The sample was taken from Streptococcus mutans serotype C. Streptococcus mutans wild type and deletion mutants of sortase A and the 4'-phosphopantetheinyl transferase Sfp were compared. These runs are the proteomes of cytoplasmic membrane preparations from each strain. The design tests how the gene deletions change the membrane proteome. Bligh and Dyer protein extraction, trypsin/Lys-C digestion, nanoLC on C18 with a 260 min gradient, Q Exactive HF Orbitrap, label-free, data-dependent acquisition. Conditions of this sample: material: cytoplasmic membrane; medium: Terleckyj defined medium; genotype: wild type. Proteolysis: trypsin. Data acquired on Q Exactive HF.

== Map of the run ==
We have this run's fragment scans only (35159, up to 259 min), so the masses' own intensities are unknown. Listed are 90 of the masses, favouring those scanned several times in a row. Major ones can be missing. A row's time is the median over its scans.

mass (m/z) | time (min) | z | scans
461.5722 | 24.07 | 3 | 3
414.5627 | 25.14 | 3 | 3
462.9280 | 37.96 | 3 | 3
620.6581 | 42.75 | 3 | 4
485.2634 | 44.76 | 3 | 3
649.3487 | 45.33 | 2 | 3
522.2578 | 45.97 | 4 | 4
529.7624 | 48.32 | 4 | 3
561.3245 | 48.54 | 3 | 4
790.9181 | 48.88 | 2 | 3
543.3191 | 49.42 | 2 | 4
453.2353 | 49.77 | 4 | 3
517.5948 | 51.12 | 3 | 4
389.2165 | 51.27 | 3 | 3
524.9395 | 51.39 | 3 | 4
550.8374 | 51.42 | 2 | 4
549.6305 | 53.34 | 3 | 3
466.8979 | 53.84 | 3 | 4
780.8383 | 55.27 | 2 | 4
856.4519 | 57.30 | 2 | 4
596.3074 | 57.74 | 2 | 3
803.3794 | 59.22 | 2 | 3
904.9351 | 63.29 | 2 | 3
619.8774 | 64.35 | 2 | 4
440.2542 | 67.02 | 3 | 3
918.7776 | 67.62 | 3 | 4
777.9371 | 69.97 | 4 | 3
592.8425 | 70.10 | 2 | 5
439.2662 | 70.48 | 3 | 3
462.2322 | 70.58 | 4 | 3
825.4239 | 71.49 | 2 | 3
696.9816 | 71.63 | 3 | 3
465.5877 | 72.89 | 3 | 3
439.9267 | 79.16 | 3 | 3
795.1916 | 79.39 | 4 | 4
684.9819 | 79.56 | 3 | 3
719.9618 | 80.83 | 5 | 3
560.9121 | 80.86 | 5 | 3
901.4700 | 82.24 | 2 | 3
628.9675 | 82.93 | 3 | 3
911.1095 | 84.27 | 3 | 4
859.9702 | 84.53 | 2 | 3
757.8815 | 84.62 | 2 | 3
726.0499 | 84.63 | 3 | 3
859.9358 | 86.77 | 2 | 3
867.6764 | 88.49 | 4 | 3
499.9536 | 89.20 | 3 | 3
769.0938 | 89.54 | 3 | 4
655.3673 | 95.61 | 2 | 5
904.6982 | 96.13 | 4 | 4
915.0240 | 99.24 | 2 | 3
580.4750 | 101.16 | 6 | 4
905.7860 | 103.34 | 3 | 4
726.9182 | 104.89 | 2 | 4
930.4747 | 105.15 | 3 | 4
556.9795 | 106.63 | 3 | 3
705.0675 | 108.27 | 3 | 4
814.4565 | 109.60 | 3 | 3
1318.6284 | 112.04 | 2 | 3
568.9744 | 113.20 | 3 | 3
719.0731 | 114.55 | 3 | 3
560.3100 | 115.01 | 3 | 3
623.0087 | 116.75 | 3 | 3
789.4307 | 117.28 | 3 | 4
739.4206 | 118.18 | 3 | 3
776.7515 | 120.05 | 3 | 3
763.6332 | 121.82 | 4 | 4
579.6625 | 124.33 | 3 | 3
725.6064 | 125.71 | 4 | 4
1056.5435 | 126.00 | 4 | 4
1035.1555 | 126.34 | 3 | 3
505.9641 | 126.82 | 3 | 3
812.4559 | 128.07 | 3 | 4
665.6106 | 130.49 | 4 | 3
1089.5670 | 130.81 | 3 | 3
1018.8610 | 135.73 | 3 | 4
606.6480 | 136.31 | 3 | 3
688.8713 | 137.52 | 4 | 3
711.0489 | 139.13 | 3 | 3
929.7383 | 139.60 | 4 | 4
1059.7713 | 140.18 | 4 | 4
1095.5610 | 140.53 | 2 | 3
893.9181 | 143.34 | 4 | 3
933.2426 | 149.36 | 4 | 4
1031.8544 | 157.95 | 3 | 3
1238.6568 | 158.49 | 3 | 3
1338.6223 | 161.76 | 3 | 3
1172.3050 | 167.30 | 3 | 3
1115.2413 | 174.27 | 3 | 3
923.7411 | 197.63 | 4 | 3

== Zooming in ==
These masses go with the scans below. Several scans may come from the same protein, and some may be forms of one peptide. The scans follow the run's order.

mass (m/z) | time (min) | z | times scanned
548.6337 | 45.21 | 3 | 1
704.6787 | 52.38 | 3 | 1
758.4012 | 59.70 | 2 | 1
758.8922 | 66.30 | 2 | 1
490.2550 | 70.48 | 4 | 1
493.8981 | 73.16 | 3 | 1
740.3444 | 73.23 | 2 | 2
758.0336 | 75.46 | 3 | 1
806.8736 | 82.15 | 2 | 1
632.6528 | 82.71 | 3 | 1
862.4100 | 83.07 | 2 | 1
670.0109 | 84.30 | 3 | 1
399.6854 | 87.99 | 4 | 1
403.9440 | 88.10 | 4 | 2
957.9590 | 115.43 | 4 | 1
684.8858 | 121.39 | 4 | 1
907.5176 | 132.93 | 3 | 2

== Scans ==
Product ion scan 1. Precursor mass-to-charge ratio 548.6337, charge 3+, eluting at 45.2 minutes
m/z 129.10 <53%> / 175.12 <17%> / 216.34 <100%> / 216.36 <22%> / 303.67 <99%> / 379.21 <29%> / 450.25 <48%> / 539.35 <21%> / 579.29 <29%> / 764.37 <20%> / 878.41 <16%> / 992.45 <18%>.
Best candidate: KISPLLNGGGQEAGFR 0.99
Protein: Aminotransferase (SMU_841, Q8DUR2)
Marked peaks:
mz,ion
175.12,y1
379.21,y3
450.25,y4
539.35,b5
579.29,y5
764.37,y7
878.41,y9
992.45,y10

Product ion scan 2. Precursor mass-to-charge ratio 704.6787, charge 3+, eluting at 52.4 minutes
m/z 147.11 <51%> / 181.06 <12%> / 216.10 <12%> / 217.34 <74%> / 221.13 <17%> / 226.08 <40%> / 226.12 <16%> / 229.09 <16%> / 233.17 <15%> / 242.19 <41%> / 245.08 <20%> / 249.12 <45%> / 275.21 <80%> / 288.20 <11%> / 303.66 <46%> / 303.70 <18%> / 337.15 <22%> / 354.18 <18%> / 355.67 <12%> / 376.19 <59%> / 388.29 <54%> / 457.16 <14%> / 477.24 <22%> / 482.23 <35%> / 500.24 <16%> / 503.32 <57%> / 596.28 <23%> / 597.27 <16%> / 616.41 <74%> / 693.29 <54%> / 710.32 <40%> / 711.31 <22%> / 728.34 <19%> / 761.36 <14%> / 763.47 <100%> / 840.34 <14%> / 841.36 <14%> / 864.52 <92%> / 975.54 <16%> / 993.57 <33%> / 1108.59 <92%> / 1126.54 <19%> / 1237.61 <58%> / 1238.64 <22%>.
Best candidate: ENKQNNFEDETFLDIKK 0.99
Protein: Uncharacterized protein (SMU_1644c, Q8DSW4)
Marked peaks:
mz,ion
147.11,y1
216.10,a2
221.13,int. TF-CO
226.08,b2-H2O
229.09,int. NN
242.19,int. IK
245.08,int. ED
249.12,int. TF
275.21,y2
354.18,b3-H2O
355.67,b6-H2O++
376.19,int. FLD
388.29,y3
477.24,int. TFLD
482.23,b4-H2O
500.24,b4
503.32,y4
596.28,b5-H2O
597.27,b5-NH3
616.41,y5
710.32,b6-H2O
711.31,b6-NH3
728.34,b6
763.47,y6
864.52,y7
975.54,y8-H2O
993.57,y8
1108.59,y9
1237.61,y10

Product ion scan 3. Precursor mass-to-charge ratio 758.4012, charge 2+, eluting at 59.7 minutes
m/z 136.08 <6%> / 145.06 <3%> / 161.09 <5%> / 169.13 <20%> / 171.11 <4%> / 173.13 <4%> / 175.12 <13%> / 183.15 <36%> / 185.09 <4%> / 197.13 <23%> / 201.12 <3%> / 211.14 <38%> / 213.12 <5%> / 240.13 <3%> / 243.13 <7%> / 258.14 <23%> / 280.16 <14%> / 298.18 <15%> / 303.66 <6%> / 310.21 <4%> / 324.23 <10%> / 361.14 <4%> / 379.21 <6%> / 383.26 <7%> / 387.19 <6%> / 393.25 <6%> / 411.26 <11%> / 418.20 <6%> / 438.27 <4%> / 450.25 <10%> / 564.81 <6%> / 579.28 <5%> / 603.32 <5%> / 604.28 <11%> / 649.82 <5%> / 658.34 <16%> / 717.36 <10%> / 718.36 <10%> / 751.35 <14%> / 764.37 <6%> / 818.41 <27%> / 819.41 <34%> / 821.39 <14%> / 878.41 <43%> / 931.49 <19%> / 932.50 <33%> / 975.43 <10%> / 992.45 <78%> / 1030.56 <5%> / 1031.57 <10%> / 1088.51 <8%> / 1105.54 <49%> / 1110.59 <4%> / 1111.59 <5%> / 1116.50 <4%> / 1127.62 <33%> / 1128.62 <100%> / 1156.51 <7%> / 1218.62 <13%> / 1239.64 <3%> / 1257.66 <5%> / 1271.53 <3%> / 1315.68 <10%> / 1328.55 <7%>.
Relative to scan 1, the neutral mass is about 128.09 Da lighter. Recurring here: scan 1's y1, y3, y4, y5, y7, y9 and y10. Moved by the same mass: that scan's b5 to 411.26 (b4 here).
Best candidate: ISPLLNGGGQEAGFR 0.99
Protein: Aminotransferase (SMU_841, Q8DUR2)
Marked peaks:
mz,ion
173.13,a2
175.12,y1
201.12,b2
280.16,b3-H2O
298.18,b3
324.23,int. PLL
379.21,y3
383.26,a4
393.25,b4-H2O
411.26,b4
438.27,int. PLLN
450.25,y4
579.28,y5
649.82,y13-NH3++
658.34,y13++
764.37,y7
821.39,y8
878.41,y9
975.43,y10-NH3
992.45,y10
1088.51,y11-NH3
1105.54,y11
1218.62,y12
1315.68,y13
Probably mixed in: TSGDYNQFWQDR, 2+, precursor 758.83. Ions: b4 361.14, y3 418.20, y4 604.28, y5 751.35, y8 1156.51

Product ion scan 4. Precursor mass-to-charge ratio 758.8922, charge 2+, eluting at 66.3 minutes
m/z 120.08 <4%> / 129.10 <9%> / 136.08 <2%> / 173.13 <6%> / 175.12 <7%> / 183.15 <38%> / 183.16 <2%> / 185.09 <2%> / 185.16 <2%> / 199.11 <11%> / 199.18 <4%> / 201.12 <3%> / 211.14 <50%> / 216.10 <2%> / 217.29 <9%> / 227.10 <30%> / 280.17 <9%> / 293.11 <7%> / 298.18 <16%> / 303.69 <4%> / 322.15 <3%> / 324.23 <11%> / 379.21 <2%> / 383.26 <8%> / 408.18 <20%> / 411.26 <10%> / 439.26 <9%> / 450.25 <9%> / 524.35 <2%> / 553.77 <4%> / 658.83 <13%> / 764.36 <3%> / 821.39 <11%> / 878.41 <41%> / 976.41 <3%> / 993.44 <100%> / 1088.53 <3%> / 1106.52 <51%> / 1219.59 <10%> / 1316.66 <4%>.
Against scan 3, this peptide measures about 0.98 Da heavier. Recurring here: scan 3's b3, b4, y1, y3, y4, y7, y8 and y9. Shifted by that mass, divided by the ion's charge: that scan's y10 to 993.44, y11 to 1106.52, y12 to 1219.59, y13 to 1316.66, y13++ to 658.83.
Best candidate: ISPLLN[Deamidated]GGGQEAGFR 0.99
Protein: Aminotransferase (SMU_841, Q8DUR2)
Marked peaks:
mz,ion
120.08,immonium F
173.13,a2
175.12,y1
183.15,int. PL-CO
185.09,int. SP
201.12,b2
211.14,int. PL
280.17,b3-H2O
298.18,b3
324.23,int. PLL
379.21,y3
383.26,a4
411.26,b4
439.26,int. PLLN[Deamidated]
450.25,y4
524.35,b5
553.77,y11++
658.83,y13++
764.36,y7
821.39,y8
878.41,y9
976.41,y10-NH3
993.44,y10
1106.52,y11
1219.59,y12
1316.66,y13

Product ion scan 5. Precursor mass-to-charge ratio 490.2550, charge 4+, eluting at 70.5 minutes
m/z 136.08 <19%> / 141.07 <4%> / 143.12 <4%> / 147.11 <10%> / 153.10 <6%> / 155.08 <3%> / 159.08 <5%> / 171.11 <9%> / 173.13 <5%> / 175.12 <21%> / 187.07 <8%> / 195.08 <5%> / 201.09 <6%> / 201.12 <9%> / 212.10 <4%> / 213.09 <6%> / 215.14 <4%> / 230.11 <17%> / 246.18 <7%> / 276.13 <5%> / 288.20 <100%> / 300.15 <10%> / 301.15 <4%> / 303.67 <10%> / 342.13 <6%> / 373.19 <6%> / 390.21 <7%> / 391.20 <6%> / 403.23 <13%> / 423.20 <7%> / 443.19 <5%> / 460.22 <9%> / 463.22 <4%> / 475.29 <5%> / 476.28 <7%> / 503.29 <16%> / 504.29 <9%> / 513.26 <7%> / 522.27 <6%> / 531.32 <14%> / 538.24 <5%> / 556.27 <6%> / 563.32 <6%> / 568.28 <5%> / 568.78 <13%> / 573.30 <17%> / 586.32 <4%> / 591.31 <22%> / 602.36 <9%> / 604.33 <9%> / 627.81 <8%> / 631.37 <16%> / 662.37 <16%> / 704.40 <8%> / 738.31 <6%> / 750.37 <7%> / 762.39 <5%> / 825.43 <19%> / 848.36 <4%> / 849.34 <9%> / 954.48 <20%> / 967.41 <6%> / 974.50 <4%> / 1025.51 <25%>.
Best candidate: KFDLSITQAEYMKDIR 0.99
Protein: Uncharacterized protein (SMU_1644c, Q8DSW4)
Marked peaks:
mz,ion
136.08,immonium Y
173.13,int. LS-CO
175.12,y1
201.09,int. AE
201.12,int. LS
212.10,int. TQ-H2O
215.14,int. IT
230.11,int. TQ
288.20,y2
301.15,int. TQA
373.19,b3-H2O
391.20,b3
403.23,y3
463.22,int. FDLS
476.28,a4
504.29,b4
513.26,y8++
531.32,y4
563.32,a5
568.28,y9-H2O++
568.78,y9-NH3++
573.30,b5-H2O
591.31,b5
627.81,y10++
662.37,y5
704.40,b6
825.43,y6
954.48,y7
1025.51,y8

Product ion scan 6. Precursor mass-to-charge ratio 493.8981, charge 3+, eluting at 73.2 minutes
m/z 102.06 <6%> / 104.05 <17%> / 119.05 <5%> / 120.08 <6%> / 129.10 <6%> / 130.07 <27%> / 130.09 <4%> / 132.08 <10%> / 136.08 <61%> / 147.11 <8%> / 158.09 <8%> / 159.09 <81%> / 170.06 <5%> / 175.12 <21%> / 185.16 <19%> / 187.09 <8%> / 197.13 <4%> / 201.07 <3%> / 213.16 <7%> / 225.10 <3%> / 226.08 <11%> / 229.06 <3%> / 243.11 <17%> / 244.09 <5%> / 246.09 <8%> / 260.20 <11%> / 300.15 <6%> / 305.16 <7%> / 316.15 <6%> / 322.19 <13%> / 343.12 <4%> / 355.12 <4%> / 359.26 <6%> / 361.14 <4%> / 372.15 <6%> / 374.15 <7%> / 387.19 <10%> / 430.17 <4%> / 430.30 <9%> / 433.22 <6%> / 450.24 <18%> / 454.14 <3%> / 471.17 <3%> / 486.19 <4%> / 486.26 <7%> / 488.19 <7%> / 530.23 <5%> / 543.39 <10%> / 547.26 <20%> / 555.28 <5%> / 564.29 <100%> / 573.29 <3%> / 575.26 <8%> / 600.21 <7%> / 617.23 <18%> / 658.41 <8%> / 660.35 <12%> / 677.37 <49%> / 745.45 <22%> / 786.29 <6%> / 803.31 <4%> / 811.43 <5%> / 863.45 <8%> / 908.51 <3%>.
Best candidate: MNQNEWLNQFR 0.99
Protein: Uncharacterized protein (SMU_1644c, Q8DSW4)
Marked peaks:
mz,ion
102.06,immonium E
104.05,immonium M
120.08,immonium F
158.09,y1-NH3
159.09,immonium W
175.12,y1
226.08,int. NE-H2O
229.06,b2-NH3
243.11,int. NQ
244.09,int. NE
246.09,b2
305.16,y2-NH3
322.19,y2
372.15,int. QNE
374.15,b3
430.17,int. NEW
433.22,y3-NH3
450.24,y3
471.17,b4-NH3
488.19,b4
547.26,y4-NH3
564.29,y4
600.21,b5-NH3
617.23,b5
660.35,y5-NH3
677.37,y5
786.29,b6-NH3
803.31,b6
863.45,y6
Probably mixed in: LVGSDTYSDLAVIK, 3+, precursor 494.27. Ions: y1 147.11, b2 213.16, y2 260.20, y3 359.26, y4 430.30, y5 543.39, b6 573.29, y6 658.41, y7 745.45, y8 908.51

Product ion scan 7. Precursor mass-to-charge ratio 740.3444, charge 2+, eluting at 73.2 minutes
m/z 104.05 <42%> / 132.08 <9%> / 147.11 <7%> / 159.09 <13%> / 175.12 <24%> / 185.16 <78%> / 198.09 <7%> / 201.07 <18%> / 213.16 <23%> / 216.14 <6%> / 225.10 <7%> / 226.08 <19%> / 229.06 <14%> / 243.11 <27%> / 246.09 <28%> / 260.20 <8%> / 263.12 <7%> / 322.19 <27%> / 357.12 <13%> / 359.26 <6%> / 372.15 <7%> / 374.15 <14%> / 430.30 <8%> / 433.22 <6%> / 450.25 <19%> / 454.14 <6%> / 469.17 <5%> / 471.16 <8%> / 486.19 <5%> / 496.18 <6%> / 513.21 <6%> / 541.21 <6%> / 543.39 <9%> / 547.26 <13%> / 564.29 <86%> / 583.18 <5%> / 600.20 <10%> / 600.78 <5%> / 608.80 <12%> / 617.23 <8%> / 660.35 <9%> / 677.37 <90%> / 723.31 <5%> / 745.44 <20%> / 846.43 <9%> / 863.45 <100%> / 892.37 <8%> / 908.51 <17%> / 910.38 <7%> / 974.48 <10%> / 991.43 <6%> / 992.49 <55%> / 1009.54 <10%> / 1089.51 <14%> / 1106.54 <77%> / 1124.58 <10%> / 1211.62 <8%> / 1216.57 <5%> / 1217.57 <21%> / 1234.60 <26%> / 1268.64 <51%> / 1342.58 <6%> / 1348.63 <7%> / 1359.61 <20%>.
Same neutral mass as scan 6, at another charge and at about the same time. Recurring here: scan 6's b3, b5, y1, y2, y3, y4, y5 and y6.
Best candidate: MNQNEWLNQFR 0.99
Protein: Uncharacterized protein (SMU_1644c, Q8DSW4)
Marked peaks:
mz,ion
104.05,immonium M
159.09,immonium W
175.12,y1
229.06,b2-NH3
243.11,int. NQ
246.09,b2
322.19,y2
357.12,b3-NH3
372.15,int. QNE
374.15,b3
433.22,y3-NH3
450.25,y3
471.16,b4-NH3
547.26,y4-NH3
564.29,y4
608.80,y9-H2O++
617.23,b5
660.35,y5-NH3
677.37,y5
846.43,y6-NH3
863.45,y6
974.48,y7-H2O
992.49,y7
1089.51,y8-NH3
1106.54,y8
1217.57,y9-NH3
1234.60,y9
1348.63,y10
Probably mixed in: LVGSDTYSDLAVIK, 2+, precursor 740.90. Ions: y1 147.11, b2 213.16, y2 260.20, y3 359.26, y4 430.30, y5 543.39, y7 745.44, y8 908.51, y10 1124.58, y11 1211.62, y12 1268.64

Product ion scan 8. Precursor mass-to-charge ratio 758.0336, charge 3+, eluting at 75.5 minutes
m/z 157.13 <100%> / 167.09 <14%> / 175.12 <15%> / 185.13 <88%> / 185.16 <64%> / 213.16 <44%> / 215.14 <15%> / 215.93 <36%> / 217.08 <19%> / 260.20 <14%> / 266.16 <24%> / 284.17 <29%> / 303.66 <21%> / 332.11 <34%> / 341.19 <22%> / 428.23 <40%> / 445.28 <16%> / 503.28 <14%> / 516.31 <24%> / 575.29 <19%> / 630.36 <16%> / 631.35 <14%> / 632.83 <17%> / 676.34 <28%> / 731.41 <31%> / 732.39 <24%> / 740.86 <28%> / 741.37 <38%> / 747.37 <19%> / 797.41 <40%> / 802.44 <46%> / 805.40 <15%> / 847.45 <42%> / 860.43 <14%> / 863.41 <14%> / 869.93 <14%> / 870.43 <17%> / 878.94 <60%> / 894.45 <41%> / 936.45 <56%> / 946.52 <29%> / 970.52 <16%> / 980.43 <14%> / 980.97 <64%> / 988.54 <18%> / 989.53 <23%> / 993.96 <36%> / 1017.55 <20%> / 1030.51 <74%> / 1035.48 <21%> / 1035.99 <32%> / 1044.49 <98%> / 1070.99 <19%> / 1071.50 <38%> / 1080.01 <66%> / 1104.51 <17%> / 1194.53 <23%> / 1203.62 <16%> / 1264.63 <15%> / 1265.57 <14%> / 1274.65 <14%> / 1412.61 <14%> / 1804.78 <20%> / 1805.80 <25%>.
Best candidate: IATDDYLTDRVDFATFSGHK 0.99
Protein: Aminotransferase (SMU_841, Q8DUR2)
Marked peaks:
mz,ion
157.13,a2
185.13,b2
215.14,int. LT
217.08,int. TD
266.16,y2-H2O
284.17,y2
332.11,int. TDD
341.19,y3
428.23,y4
575.29,y5
632.83,y11++
676.34,y6
740.86,y13++
741.37,y13++ isotope
747.37,y7
797.41,y14++
869.93,y15-H2O++
870.43,y15-NH3++
878.94,y15++
894.45,y8
936.45,y16++
993.96,y17++
1035.48,y18-H2O++
1035.99,y18-H2O++ isotope
1044.49,y18++
1071.50,y19-NH3++
1080.01,y19++

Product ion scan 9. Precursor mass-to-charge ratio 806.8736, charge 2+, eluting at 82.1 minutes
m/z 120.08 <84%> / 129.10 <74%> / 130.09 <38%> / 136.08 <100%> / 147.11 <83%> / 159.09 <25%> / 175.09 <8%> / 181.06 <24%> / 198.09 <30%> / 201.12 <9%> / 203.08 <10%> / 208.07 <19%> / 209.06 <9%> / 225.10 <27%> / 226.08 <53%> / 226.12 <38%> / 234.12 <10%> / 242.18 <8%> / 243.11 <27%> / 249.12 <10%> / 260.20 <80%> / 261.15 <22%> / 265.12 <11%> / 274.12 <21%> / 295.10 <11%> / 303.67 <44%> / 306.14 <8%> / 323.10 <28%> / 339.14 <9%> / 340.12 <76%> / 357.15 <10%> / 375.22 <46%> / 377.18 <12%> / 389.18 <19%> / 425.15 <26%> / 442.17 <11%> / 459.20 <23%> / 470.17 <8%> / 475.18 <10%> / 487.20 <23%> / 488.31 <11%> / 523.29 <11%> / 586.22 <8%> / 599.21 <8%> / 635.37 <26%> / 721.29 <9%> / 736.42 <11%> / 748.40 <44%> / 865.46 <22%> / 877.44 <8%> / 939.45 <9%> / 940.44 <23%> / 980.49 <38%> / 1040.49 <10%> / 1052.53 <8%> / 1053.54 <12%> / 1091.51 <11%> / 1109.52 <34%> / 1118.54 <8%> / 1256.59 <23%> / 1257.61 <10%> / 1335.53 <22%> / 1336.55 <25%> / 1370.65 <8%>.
Best candidate: QNNFEDETFLDIK 0.90
Protein: Uncharacterized protein (SMU_1644c, Q8DSW4)
Marked peaks:
mz,ion
120.08,immonium F
129.10,y1-H2O
130.09,y1-NH3
147.11,y1
225.10,b2-H2O
226.08,b2-NH3
242.18,y2-H2O
243.11,b2
249.12,int. TF
260.20,y2
339.14,b3-H2O
340.12,b3-NH3
357.15,b3
375.22,y3
487.20,b4-NH3
488.31,y4
635.37,y5
736.42,y6
865.46,y7
980.49,y8
1091.51,y9-H2O
1109.52,y9
1335.53,b11-H2O
1336.55,b11-H2O isotope
1370.65,y11

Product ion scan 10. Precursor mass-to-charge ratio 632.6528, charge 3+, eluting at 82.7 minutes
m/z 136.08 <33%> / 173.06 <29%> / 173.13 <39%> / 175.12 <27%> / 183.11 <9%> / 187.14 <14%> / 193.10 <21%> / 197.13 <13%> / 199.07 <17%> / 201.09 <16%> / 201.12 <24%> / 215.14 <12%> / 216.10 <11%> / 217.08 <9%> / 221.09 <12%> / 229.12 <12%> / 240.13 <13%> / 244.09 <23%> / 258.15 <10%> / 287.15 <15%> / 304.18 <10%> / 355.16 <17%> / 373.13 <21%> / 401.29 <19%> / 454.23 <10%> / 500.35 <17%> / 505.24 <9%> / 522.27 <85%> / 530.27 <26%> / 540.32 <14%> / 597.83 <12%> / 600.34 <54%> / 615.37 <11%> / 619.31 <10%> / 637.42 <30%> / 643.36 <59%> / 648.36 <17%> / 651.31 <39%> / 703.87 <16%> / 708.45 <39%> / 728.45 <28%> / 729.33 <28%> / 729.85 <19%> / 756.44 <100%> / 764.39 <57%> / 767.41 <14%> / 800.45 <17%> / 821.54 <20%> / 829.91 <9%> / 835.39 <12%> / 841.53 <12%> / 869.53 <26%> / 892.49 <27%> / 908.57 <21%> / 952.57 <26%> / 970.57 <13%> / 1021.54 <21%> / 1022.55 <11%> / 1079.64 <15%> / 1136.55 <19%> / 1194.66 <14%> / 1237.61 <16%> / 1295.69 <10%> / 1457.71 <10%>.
Best candidate: no confident match
Seems to contain ions of: FRPELLITVGYTDEKIEPSYR, 4+, precursor 632.33. Ions: y1 175.12, b2 304.18, y4 522.27, b4 530.27, b5 643.36, y5 651.31, b6 756.44, y6 764.39, b7 869.53, y7 892.49, b8 970.57, y8 1021.54, y9 1136.55, y10 1237.61

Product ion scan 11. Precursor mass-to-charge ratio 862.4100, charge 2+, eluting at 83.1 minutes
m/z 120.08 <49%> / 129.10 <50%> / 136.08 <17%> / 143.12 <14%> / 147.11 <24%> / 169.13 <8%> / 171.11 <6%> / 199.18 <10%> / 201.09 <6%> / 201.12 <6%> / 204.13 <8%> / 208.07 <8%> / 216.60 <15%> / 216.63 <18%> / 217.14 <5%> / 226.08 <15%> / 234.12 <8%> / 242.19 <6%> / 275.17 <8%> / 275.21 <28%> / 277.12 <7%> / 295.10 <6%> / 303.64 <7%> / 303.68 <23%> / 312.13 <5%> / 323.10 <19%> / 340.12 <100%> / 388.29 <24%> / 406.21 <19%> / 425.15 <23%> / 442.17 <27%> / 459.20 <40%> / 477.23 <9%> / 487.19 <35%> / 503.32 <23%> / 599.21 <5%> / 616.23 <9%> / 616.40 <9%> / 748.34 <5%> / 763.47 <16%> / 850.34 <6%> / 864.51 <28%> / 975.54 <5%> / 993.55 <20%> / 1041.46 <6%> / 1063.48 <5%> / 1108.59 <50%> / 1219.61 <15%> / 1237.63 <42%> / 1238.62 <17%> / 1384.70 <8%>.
Compared with scan 2, this peptide measures about 388.21 Da lighter. Shared peaks include scan 2's y3, y4, y5, y6, y7, y8, y9 and y10. Shifted by that mass: scan 2's b6 to 340.12 (b3 here).
Best candidate: [Gln->pyro-Glu]-QNNFEDETFLDIKK 0.99
Protein: Uncharacterized protein (SMU_1644c, Q8DSW4)
Marked peaks:
mz,ion
120.08,immonium F
129.10,y1-H2O
147.11,y1
208.07,b2-H2O
226.08,b2
242.19,int. IK
275.21,y2
277.12,int. FE
312.13,a3
323.10,b3-NH3
340.12,b3
388.29,y3
459.20,a4
477.23,int. TFLD
487.19,b4
503.32,y4
599.21,b5-NH3
616.23,b5
616.40,y5
763.47,y6
864.51,y7
975.54,y8-H2O
993.55,y8
1108.59,y9
1219.61,y10-H2O
1237.63,y10
1384.70,y11

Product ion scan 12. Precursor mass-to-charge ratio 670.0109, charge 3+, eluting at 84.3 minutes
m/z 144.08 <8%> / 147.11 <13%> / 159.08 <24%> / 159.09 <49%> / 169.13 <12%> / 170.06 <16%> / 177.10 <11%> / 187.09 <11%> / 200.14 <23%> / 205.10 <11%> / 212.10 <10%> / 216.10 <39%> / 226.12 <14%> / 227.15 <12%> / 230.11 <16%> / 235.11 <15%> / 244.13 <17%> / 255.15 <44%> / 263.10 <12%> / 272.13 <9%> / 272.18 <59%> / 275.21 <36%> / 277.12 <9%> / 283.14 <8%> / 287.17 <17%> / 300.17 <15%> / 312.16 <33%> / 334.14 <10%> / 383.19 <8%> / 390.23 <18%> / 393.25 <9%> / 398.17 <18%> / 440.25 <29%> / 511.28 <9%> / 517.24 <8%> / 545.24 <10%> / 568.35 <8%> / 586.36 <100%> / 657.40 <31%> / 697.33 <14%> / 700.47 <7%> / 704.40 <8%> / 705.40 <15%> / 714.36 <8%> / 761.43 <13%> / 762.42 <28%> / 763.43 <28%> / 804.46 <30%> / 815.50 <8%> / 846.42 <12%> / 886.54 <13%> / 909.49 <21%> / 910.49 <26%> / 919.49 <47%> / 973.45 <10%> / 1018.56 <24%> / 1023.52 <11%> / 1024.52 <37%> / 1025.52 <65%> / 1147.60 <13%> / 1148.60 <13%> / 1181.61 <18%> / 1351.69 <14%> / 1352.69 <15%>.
Best candidate: WLQTQGFEVDFAPVDKK 0.99
Protein: Aminotransferase (SMU_841, Q8DUR2)
Marked peaks:
mz,ion
147.11,y1
159.09,immonium W
272.18,a2
275.21,y2
300.17,b2
312.16,int. PVD
334.14,int. GFE
383.19,int. APVD
390.23,y3
440.25,int. PVDK
568.35,y5-H2O
586.36,y5
657.40,y6
697.33,b6-NH3
714.36,b6
804.46,y7
846.42,y15-NH3++
919.49,y8
973.45,b8-NH3
1018.56,y9
1147.60,y10
1148.60,y10 isotope
1351.69,y12
1352.69,y12 isotope

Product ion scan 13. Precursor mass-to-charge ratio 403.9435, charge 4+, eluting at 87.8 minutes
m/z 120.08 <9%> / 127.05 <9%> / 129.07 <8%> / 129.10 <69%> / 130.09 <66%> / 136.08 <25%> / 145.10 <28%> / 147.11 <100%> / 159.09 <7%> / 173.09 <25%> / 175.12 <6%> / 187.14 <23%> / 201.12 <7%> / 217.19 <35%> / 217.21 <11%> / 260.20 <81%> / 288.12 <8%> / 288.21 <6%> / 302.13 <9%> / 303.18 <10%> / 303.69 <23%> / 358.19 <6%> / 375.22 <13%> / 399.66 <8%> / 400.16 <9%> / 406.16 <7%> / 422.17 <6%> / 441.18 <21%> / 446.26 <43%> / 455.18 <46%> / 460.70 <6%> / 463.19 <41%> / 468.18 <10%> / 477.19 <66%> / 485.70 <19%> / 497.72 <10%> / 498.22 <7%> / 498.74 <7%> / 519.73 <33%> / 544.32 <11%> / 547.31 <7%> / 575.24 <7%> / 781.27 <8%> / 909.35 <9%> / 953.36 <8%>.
Same neutral mass as scan 9, at another charge, but 6 min later. Shared peaks include that scan's y1, y2 and y3.
Best candidate: QNNFEDETFLDIK 0.90
Protein: Uncharacterized protein (SMU_1644c, Q8DSW4)
Marked peaks:
mz,ion
120.08,immonium F
129.10,y1-H2O
130.09,y1-NH3
147.11,y1
260.20,y2
358.19,y3-NH3
375.22,y3

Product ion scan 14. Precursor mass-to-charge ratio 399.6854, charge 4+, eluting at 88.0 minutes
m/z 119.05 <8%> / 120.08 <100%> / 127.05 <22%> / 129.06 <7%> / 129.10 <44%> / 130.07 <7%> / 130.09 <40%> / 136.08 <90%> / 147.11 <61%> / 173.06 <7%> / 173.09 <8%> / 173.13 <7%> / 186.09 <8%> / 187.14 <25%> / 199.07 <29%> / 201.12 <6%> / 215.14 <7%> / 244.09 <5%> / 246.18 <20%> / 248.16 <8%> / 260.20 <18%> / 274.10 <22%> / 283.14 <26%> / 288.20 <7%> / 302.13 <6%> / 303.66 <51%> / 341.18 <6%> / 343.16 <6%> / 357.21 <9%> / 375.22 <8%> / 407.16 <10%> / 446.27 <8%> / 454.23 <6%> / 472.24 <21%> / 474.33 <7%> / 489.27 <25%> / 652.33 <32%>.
Relative to scan 9, the neutral mass is about 17.02 Da lighter. The peaks in common include that scan's y1, y2 and y3.
Best candidate: [Gln->pyro-Glu]-QNNFEDETFLDIK 0.90
Protein: Uncharacterized protein (SMU_1644c, Q8DSW4)
Marked peaks:
mz,ion
120.08,immonium F
129.10,y1-H2O
130.09,y1-NH3
147.11,y1
260.20,y2
357.21,y3-H2O
375.22,y3
489.27,int. FLDI

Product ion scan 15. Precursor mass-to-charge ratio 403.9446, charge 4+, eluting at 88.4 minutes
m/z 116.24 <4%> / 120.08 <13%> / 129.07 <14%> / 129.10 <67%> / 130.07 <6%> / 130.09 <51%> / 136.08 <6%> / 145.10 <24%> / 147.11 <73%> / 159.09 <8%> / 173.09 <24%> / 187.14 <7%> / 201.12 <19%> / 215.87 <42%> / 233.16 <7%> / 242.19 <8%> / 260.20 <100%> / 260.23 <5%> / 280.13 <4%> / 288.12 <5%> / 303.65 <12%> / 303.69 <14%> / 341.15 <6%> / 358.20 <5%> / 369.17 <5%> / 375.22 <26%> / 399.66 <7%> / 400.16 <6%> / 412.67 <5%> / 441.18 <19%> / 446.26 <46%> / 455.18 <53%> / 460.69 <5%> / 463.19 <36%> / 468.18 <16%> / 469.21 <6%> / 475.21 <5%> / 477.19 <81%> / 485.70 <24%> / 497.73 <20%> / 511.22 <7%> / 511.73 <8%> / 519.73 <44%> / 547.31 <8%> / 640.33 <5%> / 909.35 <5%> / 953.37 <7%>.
The same precursor as scan 13. Recurring here: that scan's y1, y2 and y3.
Best candidate: QNNFEDETFLDIK 0.90
Protein: Uncharacterized protein (SMU_1644c, Q8DSW4)
Marked peaks:
mz,ion
120.08,immonium F
129.10,y1-H2O
130.09,y1-NH3
147.11,y1
242.19,y2-H2O
260.20,y2
358.20,y3-NH3
375.22,y3

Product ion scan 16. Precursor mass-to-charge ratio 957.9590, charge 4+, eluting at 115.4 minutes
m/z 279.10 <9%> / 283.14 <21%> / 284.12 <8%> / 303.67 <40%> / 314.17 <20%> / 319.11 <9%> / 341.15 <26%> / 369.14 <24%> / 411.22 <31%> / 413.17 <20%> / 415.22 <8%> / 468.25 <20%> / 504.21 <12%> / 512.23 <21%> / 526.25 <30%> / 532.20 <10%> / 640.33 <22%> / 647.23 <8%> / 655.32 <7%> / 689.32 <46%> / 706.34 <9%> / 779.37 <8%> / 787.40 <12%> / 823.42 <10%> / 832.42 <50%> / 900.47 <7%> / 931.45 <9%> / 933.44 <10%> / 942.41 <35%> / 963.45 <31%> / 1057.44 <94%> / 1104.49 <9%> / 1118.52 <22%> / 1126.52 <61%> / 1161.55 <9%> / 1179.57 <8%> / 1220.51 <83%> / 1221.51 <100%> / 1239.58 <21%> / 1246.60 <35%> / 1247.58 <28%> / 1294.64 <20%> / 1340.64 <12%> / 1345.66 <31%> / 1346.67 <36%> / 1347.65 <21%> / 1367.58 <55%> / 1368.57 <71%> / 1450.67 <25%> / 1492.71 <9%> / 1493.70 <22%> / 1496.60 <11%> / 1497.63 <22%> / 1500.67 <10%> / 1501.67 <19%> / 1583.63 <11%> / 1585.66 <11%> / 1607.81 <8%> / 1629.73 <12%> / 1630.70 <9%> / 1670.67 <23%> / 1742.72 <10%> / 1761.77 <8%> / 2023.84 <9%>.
Best candidate: none found

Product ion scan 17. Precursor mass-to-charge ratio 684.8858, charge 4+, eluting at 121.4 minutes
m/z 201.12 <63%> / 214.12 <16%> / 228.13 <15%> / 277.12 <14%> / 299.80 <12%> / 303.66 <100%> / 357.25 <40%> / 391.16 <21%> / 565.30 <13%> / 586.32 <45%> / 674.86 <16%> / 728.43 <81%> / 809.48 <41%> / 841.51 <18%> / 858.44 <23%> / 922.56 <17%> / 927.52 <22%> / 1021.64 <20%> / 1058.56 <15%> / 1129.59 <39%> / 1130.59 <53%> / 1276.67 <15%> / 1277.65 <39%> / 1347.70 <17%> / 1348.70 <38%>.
Best candidate: LLRPDTILVSIM[Oxidation]AVNNEIGSVQPIK 0.90
Protein: Aminotransferase (SMU_841, Q8DUR2)
Marked peaks:
mz,ion
357.25,y3
728.43,y7
809.48,b7
841.51,y8
858.44,y16++
922.56,b8
1021.64,b9
Probably mixed in: TVFENIAFAMEVIGEKPR, 3+, precursor 684.36. Ions: b2 201.12, y5 586.32, y8 927.52, y9 1058.56, y10 1129.59, y11 1276.67, y12 1347.70

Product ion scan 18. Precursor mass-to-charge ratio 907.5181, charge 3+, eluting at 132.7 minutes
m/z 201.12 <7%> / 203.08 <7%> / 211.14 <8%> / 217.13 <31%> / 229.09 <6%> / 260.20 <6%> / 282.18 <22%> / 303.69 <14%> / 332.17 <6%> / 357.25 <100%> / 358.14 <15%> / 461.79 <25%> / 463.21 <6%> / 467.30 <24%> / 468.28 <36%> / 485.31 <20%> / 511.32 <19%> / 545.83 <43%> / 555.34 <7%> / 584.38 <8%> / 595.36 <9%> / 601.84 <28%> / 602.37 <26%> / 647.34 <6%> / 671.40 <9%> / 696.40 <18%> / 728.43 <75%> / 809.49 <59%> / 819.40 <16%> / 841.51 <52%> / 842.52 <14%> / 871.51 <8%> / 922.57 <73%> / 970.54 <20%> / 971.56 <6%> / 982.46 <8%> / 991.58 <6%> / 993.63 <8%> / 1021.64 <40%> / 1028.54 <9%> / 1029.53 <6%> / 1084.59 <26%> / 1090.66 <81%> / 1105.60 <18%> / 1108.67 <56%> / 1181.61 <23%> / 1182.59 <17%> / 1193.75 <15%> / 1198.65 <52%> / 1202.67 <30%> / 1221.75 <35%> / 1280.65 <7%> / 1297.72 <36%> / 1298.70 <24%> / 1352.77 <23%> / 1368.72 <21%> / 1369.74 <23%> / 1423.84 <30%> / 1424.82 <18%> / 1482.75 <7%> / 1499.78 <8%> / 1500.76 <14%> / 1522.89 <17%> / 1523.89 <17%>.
Against scan 17, this peptide measures about 15.98 Da lighter. Shared peaks include scan 17's b7, b8, b9, y3, y7 and y8.
Best candidate: LLRPDTILVSIMAVNNEIGSVQPIK 0.99
Protein: Aminotransferase (SMU_841, Q8DUR2)
Marked peaks:
mz,ion
201.12,int. SI
203.08,int. MA
211.14,int. PI
229.09,int. NN
260.20,y2
332.17,int. SIM
357.25,y3
358.14,int. NNE
461.79,b8++
467.30,y4-H2O
468.28,y4-NH3
485.31,y4
511.32,b9++
545.83,b10-H2O++
584.38,y5
595.36,b5
602.37,b11-H2O++
671.40,y6
696.40,b6
728.43,y7
809.49,b7
841.51,y8
922.57,b8
970.54,y9
1021.64,b9
1084.59,y10
1090.66,b10-H2O
1108.67,b10
1181.61,y11-NH3
1193.75,a11
1198.65,y11
1221.75,b11
1297.72,y12
1352.77,b12
1423.84,b13
1482.75,y14-NH3
1499.78,y14
1522.89,b14
1523.89,b14 isotope

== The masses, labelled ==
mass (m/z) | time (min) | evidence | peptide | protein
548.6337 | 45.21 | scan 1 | KISPLLNGGGQEAGFR | Aminotransferase (Q8DUR2)
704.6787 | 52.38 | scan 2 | ENKQNNFEDETFLDIKK | Uncharacterized protein (Q8DSW4)
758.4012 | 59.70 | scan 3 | ISPLLNGGGQEAGFR | Aminotransferase (Q8DUR2)
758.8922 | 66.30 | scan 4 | ISPLLN[Deamidated]GGGQEAGFR | Aminotransferase (Q8DUR2)
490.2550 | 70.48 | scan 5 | KFDLSITQAEYMKDIR | Uncharacterized protein (Q8DSW4)
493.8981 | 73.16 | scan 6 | MNQNEWLNQFR | Uncharacterized protein (Q8DSW4)
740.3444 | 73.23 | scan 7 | MNQNEWLNQFR | Uncharacterized protein (Q8DSW4)
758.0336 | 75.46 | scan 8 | IATDDYLTDRVDFATFSGHK | Aminotransferase (Q8DUR2)
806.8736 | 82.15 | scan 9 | QNNFEDETFLDIK | Uncharacterized protein (Q8DSW4)
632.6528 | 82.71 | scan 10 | unassigned | -
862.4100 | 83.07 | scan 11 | [Gln->pyro-Glu]-QNNFEDETFLDIKK | Uncharacterized protein (Q8DSW4)
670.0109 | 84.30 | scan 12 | WLQTQGFEVDFAPVDKK | Aminotransferase (Q8DUR2)
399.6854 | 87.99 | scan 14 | [Gln->pyro-Glu]-QNNFEDETFLDIK | Uncharacterized protein (Q8DSW4)
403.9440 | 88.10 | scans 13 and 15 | QNNFEDETFLDIK | Uncharacterized protein (Q8DSW4)
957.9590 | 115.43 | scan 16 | unassigned | -
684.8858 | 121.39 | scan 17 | LLRPDTILVSIM[Oxidation]AVNNEIGSVQPIK | Aminotransferase (Q8DUR2)
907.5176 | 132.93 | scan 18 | LLRPDTILVSIMAVNNEIGSVQPIK | Aminotransferase (Q8DUR2)

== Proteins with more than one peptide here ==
- Scans 1, 3, 4, 8, 12, 17 and 18: 5 peptides of Aminotransferase (SMU_841, Q8DUR2). These scans cover residues 107-123, 134-158, 183-202 and 219-234 of its 380 residues.
- Scans 2, 5, 6, 7, 9, 11, 13, 14 and 15: 5 peptides of Uncharacterized protein (SMU_1644c, Q8DSW4). These scans cover residues 1-11, 102-118 and 156-171 of its 267 residues.